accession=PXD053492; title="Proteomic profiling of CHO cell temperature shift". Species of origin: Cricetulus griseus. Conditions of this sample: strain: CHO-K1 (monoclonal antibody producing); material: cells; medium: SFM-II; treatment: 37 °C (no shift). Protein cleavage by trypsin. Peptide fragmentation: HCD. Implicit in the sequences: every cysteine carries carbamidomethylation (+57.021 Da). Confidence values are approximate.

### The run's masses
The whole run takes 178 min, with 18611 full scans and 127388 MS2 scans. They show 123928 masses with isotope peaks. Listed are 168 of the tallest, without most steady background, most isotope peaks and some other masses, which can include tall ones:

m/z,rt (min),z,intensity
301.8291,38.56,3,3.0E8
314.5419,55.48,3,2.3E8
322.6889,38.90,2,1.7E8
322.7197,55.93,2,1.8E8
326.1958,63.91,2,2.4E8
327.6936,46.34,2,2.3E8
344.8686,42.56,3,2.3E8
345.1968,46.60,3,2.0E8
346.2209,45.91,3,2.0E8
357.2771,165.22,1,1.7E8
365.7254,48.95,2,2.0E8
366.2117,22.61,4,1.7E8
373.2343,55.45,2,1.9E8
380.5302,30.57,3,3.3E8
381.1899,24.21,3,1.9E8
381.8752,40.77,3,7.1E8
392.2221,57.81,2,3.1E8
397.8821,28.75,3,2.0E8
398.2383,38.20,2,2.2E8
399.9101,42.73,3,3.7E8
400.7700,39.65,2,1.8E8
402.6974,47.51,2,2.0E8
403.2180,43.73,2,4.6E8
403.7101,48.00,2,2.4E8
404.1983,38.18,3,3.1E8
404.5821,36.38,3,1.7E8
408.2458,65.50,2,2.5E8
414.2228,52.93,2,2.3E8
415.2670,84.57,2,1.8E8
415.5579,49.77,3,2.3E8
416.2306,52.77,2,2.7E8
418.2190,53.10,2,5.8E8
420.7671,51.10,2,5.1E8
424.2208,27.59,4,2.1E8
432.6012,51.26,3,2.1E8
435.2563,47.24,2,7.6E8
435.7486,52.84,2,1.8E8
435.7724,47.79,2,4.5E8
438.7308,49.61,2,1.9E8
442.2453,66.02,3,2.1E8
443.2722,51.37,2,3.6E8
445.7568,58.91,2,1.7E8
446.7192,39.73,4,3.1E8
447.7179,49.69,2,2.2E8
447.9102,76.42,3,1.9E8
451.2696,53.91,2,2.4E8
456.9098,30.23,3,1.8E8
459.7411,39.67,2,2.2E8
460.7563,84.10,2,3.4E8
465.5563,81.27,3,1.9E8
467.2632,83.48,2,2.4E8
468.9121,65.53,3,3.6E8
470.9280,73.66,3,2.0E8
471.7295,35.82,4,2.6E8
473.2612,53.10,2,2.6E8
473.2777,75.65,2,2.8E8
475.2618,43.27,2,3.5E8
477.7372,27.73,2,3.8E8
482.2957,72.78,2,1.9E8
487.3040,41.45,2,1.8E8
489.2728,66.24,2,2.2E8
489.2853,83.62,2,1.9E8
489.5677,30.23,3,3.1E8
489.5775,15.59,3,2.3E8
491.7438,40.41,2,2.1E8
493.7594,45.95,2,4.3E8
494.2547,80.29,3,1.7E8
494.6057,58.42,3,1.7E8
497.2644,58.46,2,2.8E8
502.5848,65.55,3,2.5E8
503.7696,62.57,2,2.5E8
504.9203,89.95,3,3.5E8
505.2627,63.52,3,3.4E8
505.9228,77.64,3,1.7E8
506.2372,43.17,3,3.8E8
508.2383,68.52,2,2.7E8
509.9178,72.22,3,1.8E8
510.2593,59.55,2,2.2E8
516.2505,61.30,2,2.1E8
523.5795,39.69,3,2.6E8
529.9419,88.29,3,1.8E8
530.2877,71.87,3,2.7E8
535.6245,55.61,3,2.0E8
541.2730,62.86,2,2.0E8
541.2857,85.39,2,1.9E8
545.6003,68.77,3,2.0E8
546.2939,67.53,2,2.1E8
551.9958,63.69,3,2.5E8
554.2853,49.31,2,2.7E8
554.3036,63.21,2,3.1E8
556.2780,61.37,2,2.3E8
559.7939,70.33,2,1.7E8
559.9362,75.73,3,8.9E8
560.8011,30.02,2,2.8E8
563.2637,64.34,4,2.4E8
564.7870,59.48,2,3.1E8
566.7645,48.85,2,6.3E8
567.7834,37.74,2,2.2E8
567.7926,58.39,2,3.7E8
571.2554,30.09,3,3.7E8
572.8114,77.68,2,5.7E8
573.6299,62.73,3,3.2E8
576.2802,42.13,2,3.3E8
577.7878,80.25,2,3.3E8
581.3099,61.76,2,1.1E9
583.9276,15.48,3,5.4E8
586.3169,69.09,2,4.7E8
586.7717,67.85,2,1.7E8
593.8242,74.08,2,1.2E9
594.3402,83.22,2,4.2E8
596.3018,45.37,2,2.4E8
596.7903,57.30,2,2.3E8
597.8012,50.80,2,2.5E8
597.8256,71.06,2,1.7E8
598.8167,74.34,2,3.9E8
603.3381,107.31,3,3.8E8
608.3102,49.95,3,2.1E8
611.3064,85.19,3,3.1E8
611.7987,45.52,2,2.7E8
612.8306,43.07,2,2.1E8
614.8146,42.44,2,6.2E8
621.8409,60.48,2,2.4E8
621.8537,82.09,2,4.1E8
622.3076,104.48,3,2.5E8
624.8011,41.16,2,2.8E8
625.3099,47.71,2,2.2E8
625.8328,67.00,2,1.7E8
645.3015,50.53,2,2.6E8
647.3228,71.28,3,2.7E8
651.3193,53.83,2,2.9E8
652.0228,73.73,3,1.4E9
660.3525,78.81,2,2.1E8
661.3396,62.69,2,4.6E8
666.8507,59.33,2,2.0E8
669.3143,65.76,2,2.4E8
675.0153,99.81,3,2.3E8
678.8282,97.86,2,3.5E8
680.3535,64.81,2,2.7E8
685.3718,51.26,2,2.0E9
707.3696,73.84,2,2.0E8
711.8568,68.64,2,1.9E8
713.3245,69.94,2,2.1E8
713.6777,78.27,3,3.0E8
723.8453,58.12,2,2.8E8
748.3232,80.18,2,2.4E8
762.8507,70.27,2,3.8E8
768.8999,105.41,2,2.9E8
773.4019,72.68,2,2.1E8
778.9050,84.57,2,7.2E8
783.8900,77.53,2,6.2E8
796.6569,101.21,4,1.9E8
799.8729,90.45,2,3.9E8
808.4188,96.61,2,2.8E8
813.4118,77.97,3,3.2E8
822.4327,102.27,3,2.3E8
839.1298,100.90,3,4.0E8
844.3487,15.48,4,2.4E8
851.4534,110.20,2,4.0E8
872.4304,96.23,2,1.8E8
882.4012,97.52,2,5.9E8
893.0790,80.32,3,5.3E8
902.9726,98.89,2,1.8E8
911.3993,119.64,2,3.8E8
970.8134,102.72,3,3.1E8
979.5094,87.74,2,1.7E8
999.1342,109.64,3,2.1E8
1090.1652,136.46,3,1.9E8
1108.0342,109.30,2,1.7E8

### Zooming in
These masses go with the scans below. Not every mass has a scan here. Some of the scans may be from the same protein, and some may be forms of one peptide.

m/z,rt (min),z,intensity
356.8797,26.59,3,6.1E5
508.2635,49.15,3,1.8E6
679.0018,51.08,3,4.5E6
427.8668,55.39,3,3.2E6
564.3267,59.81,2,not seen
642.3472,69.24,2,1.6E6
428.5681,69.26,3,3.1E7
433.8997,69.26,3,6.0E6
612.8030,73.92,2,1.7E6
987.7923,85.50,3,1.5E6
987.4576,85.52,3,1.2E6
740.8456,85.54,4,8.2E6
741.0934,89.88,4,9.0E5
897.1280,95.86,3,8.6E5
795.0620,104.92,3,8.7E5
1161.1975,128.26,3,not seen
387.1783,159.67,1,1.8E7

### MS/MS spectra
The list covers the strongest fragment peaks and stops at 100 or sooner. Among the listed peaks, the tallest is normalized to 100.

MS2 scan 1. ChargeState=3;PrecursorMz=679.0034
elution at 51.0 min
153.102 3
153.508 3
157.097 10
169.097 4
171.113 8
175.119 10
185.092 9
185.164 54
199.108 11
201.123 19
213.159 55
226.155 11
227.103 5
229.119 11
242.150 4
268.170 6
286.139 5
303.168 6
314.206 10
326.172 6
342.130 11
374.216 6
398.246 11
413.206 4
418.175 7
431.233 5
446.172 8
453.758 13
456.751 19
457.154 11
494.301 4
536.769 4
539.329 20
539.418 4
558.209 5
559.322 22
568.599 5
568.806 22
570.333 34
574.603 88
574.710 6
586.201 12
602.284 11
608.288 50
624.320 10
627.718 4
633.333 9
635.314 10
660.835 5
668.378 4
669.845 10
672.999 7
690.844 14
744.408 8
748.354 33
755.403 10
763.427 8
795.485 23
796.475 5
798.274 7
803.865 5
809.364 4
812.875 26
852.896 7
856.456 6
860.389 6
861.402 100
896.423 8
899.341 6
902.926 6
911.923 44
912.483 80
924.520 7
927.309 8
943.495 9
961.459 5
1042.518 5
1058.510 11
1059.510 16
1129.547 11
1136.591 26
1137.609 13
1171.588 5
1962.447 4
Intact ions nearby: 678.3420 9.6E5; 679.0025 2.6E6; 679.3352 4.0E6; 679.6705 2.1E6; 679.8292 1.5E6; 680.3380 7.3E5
Marked peaks:
- y1, 175.119
- y3, 374.216
- y5, 570.333
- y7, 795.485
- y7^2, 398.246
- y8, 924.520
- y10, 1136.591
- y10^2, 568.806
- y11^2, 633.333
- y12^2, 690.844
- y13^2, 748.354
- y14^2, 812.875
- y15^2, 861.402
- y15^3, 574.603
- y16^2, 911.923
- y16^3, 608.288
- y17^2, 961.459
- b2, 213.159
- b3, 314.206
- y8-H2O^2, 453.758
- y11-H2O^2, 624.320
- y14-H2O^2, 803.865
- y15-NH3^2, 852.896
- y16-H2O^2, 902.926
- a2, 185.164
- parent-H2O^3, 672.999
- int(VA), 171.113
- int(TP), 199.108
- int(VT), 201.123
- int(PK), 226.155
- int(PE), 227.103
- int(PED), 342.130
- int(PEDD), 457.154
- int(PEDDE), 586.201
Top hit: LVTPEDDEPDEPKPVAQR [0.99]
Probable co-eluting peptide: VEGCPAGQPPFAK (2+, m/z 679.33): b2 229.119, b3 286.139, b4 446.172, y5 559.322, y7 744.408, y11 1129.547

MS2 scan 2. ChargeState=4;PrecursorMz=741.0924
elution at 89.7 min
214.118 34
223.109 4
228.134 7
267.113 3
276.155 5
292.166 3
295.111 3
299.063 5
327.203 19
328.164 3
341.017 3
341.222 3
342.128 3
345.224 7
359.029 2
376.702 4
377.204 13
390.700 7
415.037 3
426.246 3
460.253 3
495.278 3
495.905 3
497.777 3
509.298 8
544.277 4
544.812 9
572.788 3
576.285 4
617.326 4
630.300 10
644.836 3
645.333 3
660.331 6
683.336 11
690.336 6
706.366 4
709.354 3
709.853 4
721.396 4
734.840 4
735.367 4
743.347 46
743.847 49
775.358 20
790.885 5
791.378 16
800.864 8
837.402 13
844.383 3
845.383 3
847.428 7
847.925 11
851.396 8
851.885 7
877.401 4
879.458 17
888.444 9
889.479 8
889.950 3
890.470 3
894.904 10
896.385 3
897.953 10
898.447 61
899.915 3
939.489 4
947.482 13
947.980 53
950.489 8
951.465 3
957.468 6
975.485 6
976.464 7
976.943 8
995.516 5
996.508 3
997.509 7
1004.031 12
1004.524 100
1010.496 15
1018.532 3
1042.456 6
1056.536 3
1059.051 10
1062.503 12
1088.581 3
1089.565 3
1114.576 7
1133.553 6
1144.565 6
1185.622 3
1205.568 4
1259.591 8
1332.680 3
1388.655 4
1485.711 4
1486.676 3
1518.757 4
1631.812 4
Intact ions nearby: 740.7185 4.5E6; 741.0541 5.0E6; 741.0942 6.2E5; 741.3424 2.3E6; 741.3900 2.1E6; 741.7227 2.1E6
Marked peaks:
- y4, 576.285
- y5, 690.336
- y6, 837.402
- y7, 950.489
- y8^2, 544.277
- y9, 1144.565
- y9^2, 572.788
- y10, 1259.591
- y10^2, 630.300
- y11, 1388.655
- y12, 1485.711
- y12^2, 743.347
- y12^3, 495.905
- y13^2, 800.864
- y14^2, 851.396
- y15^2, 894.904
- b2, 292.166
- b5, 683.336
- b6^2, 390.700
- b7, 879.458
- b8, 1010.496
- b14^2, 851.885
- y12-NH3^2, 734.840
- int(DPE), 342.128
- y12^2 isotope, 743.847
Top hit: YKVEYPVMYSTDPEN[+0.9840]GHIFNCIQR [0.99]

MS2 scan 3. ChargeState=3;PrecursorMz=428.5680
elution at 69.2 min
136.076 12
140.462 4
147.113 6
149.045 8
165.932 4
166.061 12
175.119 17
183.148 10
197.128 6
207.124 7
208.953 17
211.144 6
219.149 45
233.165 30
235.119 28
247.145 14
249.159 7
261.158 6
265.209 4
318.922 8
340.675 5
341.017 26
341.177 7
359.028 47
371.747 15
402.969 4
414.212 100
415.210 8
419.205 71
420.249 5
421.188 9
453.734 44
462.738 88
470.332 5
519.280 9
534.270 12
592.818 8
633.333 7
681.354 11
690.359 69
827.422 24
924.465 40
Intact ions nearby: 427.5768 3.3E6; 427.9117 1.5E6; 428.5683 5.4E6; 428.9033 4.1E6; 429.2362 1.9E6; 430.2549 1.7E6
Marked peaks:
- y1, 175.119
- y3, 421.188
- y4, 534.270
- y5, 633.333
- y6, 690.359
- y7, 827.422
- y7^2, 414.212
- y8, 924.465
- y8^2, 462.738
- y9^2, 519.280
- y10^2, 592.818
- b2, 247.145
- y8-H2O^2, 453.734
- a2, 219.149
- int(IP-CO), 183.148
- int(PH-CO), 207.124
- int(IP), 211.144
- int(FI-CO), 233.165
- int(PH), 235.119
- int(FI), 261.158
Top hit: VFIPHGVIMDR [0.99]

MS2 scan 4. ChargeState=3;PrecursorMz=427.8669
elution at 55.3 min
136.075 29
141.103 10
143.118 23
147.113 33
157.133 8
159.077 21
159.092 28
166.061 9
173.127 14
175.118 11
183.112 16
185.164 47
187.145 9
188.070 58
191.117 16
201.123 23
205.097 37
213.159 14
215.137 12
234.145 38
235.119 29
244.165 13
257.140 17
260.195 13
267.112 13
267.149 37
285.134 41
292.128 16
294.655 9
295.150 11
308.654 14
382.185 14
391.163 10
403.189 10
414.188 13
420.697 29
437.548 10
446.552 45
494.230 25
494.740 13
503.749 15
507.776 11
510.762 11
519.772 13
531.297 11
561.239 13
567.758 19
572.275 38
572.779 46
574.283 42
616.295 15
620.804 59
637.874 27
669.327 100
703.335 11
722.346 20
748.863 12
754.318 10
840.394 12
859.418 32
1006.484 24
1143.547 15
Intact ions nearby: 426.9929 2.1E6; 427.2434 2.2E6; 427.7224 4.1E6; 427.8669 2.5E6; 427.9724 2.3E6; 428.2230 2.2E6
Marked peaks:
- y1, 147.113
- y2, 234.145
- y5, 574.283
- y6, 703.335
- y7, 840.394
- y7^2, 420.697
- y8^2, 494.230
- y9^2, 567.758
- b2, 295.150
- b6^2, 403.189
- a2, 267.149
Top hit: FFFHEPQDSK [0.99]

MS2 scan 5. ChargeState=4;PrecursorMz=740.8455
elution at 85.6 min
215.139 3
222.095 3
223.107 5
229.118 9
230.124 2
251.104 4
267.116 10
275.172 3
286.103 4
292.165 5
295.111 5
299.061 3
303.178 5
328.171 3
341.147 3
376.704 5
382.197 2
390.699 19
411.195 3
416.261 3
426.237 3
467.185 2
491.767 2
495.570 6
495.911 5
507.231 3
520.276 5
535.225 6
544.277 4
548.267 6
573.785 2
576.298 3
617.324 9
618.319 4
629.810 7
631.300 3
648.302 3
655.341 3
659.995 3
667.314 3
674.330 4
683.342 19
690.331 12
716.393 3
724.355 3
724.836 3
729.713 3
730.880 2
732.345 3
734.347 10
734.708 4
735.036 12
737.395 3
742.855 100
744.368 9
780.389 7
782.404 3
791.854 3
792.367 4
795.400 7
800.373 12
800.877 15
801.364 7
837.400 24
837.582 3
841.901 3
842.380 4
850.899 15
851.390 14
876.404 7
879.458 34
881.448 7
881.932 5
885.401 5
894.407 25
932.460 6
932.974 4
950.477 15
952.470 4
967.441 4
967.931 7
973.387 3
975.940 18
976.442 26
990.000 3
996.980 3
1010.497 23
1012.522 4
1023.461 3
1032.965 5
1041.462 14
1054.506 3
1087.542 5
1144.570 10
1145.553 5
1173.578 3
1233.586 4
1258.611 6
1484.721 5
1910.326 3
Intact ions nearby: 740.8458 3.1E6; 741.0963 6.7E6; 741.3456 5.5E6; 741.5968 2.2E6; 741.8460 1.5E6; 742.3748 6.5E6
Compared with scan 2, this peptide measures about 0.99 Da lighter. Recurring here: that scan's b7, b8, y4, y5, y6, y7, y8^2 and y9. Shifted by that mass, divided by the ion's charge: scan 2's y10 to 1258.611, y10^2 to 629.810, y12 to 1484.721, y12^2 to 742.855, y12^3 to 495.570.
Marked peaks:
- y2, 303.178
- y3, 416.261
- y4, 576.298
- y5, 690.331
- y6, 837.400
- y7, 950.477
- y8, 1087.542
- y8^2, 544.277
- y9, 1144.570
- y9^3, 382.197
- y10, 1258.611
- y10^2, 629.810
- y12, 1484.721
- y12^2, 742.855
- y12^3, 495.570
- y13^2, 800.373
- y14^2, 850.899
- y15^2, 894.407
- y16^2, 975.940
- y17^2, 1041.462
- b2, 292.165
- b4, 520.276
- b5, 683.342
- b6, 780.389
- b6^2, 390.699
- b7, 879.458
- b8, 1010.497
- b9, 1173.578
- y12-NH3^2, 734.347
- y13-NH3^2, 791.854
- y14-H2O^2, 841.901
- y14-NH3^2, 842.380
- y15-H2O^2, 885.401
- y16-NH3^2, 967.441
- y17-NH3^2, 1032.965
- a5, 655.341
- int(YS-CO), 223.107
- int(VE), 229.118
- int(YS), 251.104
- int(MY-CO), 267.116
- int(MY), 295.111
- int(PVM), 328.171
- int(PEN), 341.147
- int(PENGH), 535.225
- y13^2 isotope, 800.877
- y16^2 isotope, 976.442
Top hit: YKVEYPVMYSTDPENGHIFNCIQR [0.99]

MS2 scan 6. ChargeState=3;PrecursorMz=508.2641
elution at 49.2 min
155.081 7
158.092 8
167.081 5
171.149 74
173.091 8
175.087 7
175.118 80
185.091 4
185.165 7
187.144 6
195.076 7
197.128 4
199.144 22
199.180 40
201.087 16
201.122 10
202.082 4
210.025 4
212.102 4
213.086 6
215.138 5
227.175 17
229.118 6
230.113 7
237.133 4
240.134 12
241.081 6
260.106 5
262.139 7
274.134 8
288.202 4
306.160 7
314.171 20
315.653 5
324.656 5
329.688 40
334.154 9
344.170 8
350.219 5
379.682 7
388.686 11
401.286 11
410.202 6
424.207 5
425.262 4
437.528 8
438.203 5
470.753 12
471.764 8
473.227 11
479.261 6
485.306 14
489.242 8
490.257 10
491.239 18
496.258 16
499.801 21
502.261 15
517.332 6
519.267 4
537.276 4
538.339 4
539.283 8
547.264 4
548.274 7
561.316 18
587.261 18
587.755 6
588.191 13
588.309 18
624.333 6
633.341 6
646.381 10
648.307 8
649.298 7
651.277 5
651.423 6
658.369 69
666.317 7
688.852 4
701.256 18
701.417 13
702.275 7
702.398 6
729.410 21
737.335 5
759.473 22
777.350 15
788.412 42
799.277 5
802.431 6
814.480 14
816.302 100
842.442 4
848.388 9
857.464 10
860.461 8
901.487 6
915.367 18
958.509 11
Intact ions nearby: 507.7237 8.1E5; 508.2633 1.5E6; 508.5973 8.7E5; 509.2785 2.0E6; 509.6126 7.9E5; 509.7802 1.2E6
Marked peaks:
- y1, 175.118
- y2, 288.202
- y3, 401.286
- y4, 561.316
- y5, 658.369
- y5^2, 329.688
- y6, 729.410
- y7, 857.464
- y8, 958.509
- y11^2, 633.341
- b6, 666.317
- y1-NH3, 158.092
- y8-H2O^2, 470.753
- y9-H2O^2, 539.283
- y11-H2O^2, 624.333
- y12-H2O^2, 688.852
- b2-NH3, 241.081
- b4-H2O, 410.202
- b5-H2O, 547.264
- b5-H2O^2, 274.134
- b6-H2O, 648.307
- b6-NH3, 649.298
- b6-H2O^2, 324.656
- b7-NH3, 777.350
- b7-H2O^2, 388.686
- b8-NH3, 848.388
- b8-H2O^2, 424.207
- b9-NH3^2, 473.227
- a2, 230.113
- parent-H2O^3, 502.261
Top hit: QEAVHTQAPCLLR [0.99]

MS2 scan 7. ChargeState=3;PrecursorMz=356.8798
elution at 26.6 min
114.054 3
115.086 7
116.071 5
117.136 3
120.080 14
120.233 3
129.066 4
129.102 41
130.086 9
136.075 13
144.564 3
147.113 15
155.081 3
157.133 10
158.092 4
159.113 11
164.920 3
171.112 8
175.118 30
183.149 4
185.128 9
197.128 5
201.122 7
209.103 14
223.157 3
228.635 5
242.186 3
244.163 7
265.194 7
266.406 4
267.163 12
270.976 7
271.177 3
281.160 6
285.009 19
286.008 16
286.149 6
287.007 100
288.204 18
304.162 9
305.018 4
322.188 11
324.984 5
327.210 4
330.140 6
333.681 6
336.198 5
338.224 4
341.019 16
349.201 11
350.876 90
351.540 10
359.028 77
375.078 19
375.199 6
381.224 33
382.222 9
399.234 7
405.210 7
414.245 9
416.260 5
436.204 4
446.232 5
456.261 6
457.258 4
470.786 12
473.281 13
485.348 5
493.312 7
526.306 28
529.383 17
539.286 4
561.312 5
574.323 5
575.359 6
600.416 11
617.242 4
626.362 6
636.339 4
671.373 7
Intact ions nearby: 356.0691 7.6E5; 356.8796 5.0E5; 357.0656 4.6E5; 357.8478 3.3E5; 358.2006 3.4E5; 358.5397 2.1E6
Marked peaks:
- y1, 175.118
- y2, 288.204
- y3, 416.260
- y4, 473.281
- y6^2, 336.198
- y7^2, 414.245
- y8^2, 470.786
- y1-NH3, 158.092
- y2-NH3, 271.177
- y3-NH3, 399.234
- b3-NH3, 381.224
- b6-NH3, 636.339
- parent-H2O^3, 350.876
Top hit: QLRPTGQLR [0.99]

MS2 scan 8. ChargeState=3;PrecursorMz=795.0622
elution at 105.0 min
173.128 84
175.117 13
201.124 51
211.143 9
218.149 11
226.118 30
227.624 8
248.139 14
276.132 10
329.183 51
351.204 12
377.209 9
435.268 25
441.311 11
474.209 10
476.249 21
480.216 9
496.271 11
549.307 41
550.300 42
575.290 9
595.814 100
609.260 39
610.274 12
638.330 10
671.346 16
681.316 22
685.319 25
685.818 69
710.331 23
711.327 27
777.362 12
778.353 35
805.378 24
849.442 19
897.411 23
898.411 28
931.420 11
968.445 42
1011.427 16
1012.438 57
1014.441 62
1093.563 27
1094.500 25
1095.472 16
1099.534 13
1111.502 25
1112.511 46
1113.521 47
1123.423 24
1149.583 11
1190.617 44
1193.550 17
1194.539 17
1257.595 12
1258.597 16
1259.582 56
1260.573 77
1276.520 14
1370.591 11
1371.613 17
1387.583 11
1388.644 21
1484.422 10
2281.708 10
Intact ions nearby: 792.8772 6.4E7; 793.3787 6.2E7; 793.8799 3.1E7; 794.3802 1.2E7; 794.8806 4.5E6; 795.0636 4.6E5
Marked peaks:
- y1, 175.117
- y7, 849.442
- y9, 1093.563
- y10, 1190.617
- y10^2, 595.814
- b4, 480.216
- b5, 609.260
- b7, 805.378
- b8, 968.445
- b10, 1193.550
- b12-H2O^2, 685.319
- b12-NH3^2, 685.818
Top hit: DVQHEPVYPQPPFTFSELPR [0.90]

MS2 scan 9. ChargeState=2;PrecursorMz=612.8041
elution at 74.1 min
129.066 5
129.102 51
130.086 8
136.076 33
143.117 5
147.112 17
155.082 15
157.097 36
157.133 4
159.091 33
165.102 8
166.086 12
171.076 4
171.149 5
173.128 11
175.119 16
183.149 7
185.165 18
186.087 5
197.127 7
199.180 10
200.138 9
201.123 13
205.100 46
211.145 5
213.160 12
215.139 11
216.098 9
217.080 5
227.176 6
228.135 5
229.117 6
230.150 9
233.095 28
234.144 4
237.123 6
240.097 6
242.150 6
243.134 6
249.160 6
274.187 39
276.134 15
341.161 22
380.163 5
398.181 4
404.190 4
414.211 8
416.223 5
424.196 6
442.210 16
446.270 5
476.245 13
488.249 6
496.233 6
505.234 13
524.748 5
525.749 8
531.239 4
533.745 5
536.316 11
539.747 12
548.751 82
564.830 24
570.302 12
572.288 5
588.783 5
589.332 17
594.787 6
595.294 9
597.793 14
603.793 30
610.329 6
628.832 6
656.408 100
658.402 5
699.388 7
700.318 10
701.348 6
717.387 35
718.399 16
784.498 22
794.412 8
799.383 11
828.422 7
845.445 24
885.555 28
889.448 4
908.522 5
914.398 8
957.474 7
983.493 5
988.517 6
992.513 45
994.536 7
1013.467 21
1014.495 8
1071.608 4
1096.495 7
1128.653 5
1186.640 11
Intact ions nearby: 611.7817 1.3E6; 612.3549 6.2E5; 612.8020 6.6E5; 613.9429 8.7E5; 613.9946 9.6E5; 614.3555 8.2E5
Marked peaks:
- y1, 175.119
- y2, 274.187
- y4, 476.245
- y5, 589.332
- y6, 717.387
- y7, 845.445
- y8, 992.513
- b2, 233.095
- b3, 380.163
- y7-NH3, 828.422
- y8-NH3^2, 488.249
- a2, 205.100
- parent-H2O^2, 603.793
- int(FQQ), 404.190
Top hit: TMFQQLSDVR [0.99]

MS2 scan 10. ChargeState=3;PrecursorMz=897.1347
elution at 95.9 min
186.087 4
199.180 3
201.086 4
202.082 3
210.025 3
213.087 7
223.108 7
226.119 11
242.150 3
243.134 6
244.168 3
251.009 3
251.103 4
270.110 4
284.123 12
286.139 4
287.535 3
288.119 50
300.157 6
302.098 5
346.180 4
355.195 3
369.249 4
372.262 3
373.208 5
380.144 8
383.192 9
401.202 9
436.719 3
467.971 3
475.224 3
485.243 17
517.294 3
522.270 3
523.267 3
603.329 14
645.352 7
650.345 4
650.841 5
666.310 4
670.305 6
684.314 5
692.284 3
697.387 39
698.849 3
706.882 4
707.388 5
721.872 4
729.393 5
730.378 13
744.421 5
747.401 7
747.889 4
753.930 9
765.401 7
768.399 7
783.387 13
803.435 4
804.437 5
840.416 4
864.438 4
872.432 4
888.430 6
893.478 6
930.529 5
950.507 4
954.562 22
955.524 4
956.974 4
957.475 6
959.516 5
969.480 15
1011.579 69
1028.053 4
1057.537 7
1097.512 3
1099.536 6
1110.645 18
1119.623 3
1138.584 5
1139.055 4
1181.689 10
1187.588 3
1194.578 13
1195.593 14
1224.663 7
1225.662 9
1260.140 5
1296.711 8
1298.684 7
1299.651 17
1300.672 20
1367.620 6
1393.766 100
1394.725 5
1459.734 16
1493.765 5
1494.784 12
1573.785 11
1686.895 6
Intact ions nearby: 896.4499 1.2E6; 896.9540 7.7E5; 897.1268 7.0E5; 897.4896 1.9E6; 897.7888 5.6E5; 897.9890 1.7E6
Marked peaks:
- y2, 244.168
- y3, 372.262
- y9, 1119.623
- y12, 1459.734
- y12^2, 730.378
- y13, 1573.785
- y14, 1686.895
- y15^2, 893.478
- y18^2, 1028.053
- y22^2, 1260.140
- b3, 286.139
- b7, 692.284
- y4-H2O^2, 242.150
- y12-NH3^2, 721.872
- y23-H2O^2, 1300.672
Top hit: AVDEGYGVIVLNPNENYIEVEKPK [0.90]
Probable co-eluting peptide: SAELPDAVGPIVQLQEK (2+, m/z 897.49): b3 288.119, b4 401.202, b8 783.387, b9 840.416, y8 954.562, y11 1181.689, y13 1393.766

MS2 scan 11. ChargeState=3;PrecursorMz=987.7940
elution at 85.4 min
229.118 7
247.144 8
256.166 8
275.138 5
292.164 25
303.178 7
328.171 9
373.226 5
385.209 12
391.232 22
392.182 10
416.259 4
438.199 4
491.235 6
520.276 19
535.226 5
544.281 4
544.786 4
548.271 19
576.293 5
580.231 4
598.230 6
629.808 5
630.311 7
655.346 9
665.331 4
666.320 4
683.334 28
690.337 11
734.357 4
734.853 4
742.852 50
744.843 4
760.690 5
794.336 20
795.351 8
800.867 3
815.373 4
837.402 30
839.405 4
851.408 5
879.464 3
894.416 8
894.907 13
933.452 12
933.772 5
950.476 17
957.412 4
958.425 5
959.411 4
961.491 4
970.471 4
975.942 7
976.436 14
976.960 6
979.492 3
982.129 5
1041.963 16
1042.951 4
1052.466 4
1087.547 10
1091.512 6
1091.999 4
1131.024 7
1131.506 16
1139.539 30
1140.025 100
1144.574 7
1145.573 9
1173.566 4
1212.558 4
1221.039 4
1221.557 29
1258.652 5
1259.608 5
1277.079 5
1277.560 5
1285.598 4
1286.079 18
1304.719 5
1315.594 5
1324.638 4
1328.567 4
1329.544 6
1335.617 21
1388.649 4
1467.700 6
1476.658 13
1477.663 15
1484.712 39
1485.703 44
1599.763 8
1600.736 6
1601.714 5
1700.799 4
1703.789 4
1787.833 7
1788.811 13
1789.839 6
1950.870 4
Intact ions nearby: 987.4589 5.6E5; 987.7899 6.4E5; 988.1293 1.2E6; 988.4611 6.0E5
Same neutral mass as scan 2, in a different charge state, but 4 min earlier. Recurring here: scan 2's y8^2, y9, y10, y10^2, y11, y12, y13^2 and y15^2.
Marked peaks:
- y2, 303.178
- y3, 416.259
- y4, 576.293
- y5, 690.337
- y6, 837.402
- y7, 950.476
- y8, 1087.547
- y8^2, 544.281
- y9, 1144.574
- y10, 1259.608
- y10^2, 630.311
- y11, 1388.649
- y12, 1485.703
- y13, 1600.736
- y13^2, 800.867
- y15, 1788.811
- y15^2, 894.907
- y16^2, 976.436
- y17^2, 1041.963
- y19^2, 1140.025
- y20^2, 1221.557
- y21^2, 1286.079
- y22^2, 1335.617
- b2, 292.164
- b3, 391.232
- b4, 520.276
- b5, 683.334
- b7, 879.464
- b9, 1173.566
- b12, 1476.658
- y7-NH3, 933.452
- y12-H2O, 1467.700
- y12-H2O^2, 734.357
- y19-H2O^2, 1131.024
- y19-NH3^2, 1131.506
- y20-H2O^2, 1212.558
- y21-H2O^2, 1277.079
- y21-NH3^2, 1277.560
- b2-NH3, 275.138
- b3-H2O, 373.226
- b5-H2O, 665.331
- b5-NH3, 666.320
- a5, 655.346
- a9, 1145.573
- parent-NH3^3, 982.129
- int(VE), 229.118
- int(PVM), 328.171
- int(VEY), 392.182
- int(YPVM), 491.235
- y8^2 isotope, 544.786
- y12-H2O^2 isotope, 734.853
- b12 isotope, 1477.663
Top hit: YKVEYPVMYSTDPEN[+0.9840]GHIFNCIQR [0.65]

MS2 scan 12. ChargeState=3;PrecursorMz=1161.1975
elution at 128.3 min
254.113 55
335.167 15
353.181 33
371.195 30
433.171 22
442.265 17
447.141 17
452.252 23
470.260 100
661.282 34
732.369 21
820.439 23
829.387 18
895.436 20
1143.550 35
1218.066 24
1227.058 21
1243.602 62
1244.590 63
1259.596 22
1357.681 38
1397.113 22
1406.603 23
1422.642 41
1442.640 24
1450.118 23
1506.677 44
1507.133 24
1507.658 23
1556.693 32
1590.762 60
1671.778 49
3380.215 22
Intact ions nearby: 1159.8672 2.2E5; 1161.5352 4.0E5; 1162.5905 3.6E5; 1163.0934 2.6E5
Marked peaks:
- y6, 732.369
- y7, 895.436
- y10, 1243.602
- y20^2, 1227.058
- y23^2, 1406.603
- y24^2, 1450.118
- y25^2, 1506.677
- b4, 371.195
- b5, 470.260
- y20-H2O^2, 1218.066
- b3-H2O, 254.113
- b4-H2O, 353.181
- b5-H2O, 452.252
- a5, 442.265
Top hit: SPSVVISDDEP[+15.9949]GYDLDLFCIPNHYVEDLEK [0.30]

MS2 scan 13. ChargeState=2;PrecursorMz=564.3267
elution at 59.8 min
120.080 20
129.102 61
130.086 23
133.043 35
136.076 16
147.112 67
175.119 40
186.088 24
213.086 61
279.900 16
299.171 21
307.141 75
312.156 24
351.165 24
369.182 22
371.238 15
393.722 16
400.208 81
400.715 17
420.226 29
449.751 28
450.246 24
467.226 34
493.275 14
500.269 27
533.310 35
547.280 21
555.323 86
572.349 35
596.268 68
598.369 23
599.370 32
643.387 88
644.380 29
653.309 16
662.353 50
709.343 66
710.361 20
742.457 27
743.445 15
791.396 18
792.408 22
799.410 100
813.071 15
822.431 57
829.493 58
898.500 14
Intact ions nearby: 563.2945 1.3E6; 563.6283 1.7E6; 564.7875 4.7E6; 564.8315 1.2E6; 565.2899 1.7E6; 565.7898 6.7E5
Marked peaks:
- y1, 175.119
- y5, 572.349
- y6, 643.387
- y7, 742.457
- y8, 829.493
- b2, 186.088
- b3, 299.171
- b4-NH3, 369.182
- parent-H2O^2, 555.323
Top hit: QGLSVAAQVVR [0.99]

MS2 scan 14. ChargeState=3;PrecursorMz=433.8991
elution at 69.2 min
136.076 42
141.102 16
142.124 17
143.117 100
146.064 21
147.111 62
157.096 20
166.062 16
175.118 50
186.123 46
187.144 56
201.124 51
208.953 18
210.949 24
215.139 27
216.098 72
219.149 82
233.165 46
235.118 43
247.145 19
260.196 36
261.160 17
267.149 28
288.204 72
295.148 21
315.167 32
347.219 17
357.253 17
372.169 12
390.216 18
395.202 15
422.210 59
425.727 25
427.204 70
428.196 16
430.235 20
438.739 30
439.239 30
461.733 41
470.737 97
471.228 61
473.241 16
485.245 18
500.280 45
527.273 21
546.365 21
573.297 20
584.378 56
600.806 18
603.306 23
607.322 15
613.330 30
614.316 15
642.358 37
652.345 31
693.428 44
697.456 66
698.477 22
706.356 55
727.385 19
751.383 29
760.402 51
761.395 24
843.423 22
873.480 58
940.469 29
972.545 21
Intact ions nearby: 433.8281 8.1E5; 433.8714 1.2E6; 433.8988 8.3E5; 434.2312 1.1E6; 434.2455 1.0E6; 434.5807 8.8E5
Against scan 3, this peptide measures about 15.99 Da heavier. Recurring here: scan 3's b2 and y1. Shifted by that mass, divided by the ion's charge: that scan's y6 to 706.356, y7 to 843.423, y7^2 to 422.210, y8 to 940.469, y8^2 to 470.737.
Marked peaks:
- y1, 175.118
- y6, 706.356
- y7, 843.423
- y7^2, 422.210
- y8, 940.469
- y8^2, 470.737
- y9^2, 527.273
- y10^2, 600.806
- b2, 247.145
- y6-CH4SO, 642.358
- y8-CH4SO^2, 438.739
- y8-H2O^2, 461.733
- a2, 219.149
- y8-CH4SO^2 isotope, 439.239
Top hit: VFIPHGVIM[+15.9949]DR [0.99]

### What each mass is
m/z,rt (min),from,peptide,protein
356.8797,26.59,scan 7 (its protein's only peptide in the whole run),QLRPTGQLR,Sh3pxd2a (rests on one peptide)
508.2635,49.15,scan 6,QEAVHTQAPCLLR,Mtmr12
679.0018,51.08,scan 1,LVTPEDDEPDEPKPVAQR,Vac14
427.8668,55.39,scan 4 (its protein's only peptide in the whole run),FFFHEPQDSK,FXYD domain-containing ion transport regulator (A0A9J7GIW8) (rests on one peptide)
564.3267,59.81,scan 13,QGLSVAAQVVR,Pola2
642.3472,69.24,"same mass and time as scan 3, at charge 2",VFIPHGVIMDR,HPRT1
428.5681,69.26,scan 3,VFIPHGVIMDR,HPRT1
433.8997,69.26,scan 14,VFIPHGVIM[+15.9949]DR,HPRT1
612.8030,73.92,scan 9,TMFQQLSDVR,Pola2
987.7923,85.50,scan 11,YKVEYPVMYSTDPEN[+0.9840]GHIFNCIQR (uncertain),"Mgst3, if the peptide is right"
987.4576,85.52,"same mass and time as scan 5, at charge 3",YKVEYPVMYSTDPENGHIFNCIQR,Mgst3
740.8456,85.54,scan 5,YKVEYPVMYSTDPENGHIFNCIQR,Mgst3
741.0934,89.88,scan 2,YKVEYPVMYSTDPEN[+0.9840]GHIFNCIQR,Mgst3
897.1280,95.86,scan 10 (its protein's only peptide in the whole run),AVDEGYGVIVLNPNENYIEVEKPK,Cotranscriptional regulator FAM172A isoform X6 (A0A9J7FHD4) (rests on one peptide)
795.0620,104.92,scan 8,DVQHEPVYPQPPFTFSELPR,Pola2
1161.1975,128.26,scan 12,SPSVVISDDEP[+15.9949]GYDLDLFCIPNHYVEDLEK (only a guess),"HPRT1, if the peptide is right"
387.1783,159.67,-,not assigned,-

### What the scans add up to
- Scans 8, 9 and 13: 3 peptides of DNA polymerase alpha subunit B (Pola2, G3IIW2). These scans cover residues 208-217, 428-447 and 589-599 of its 600 residues.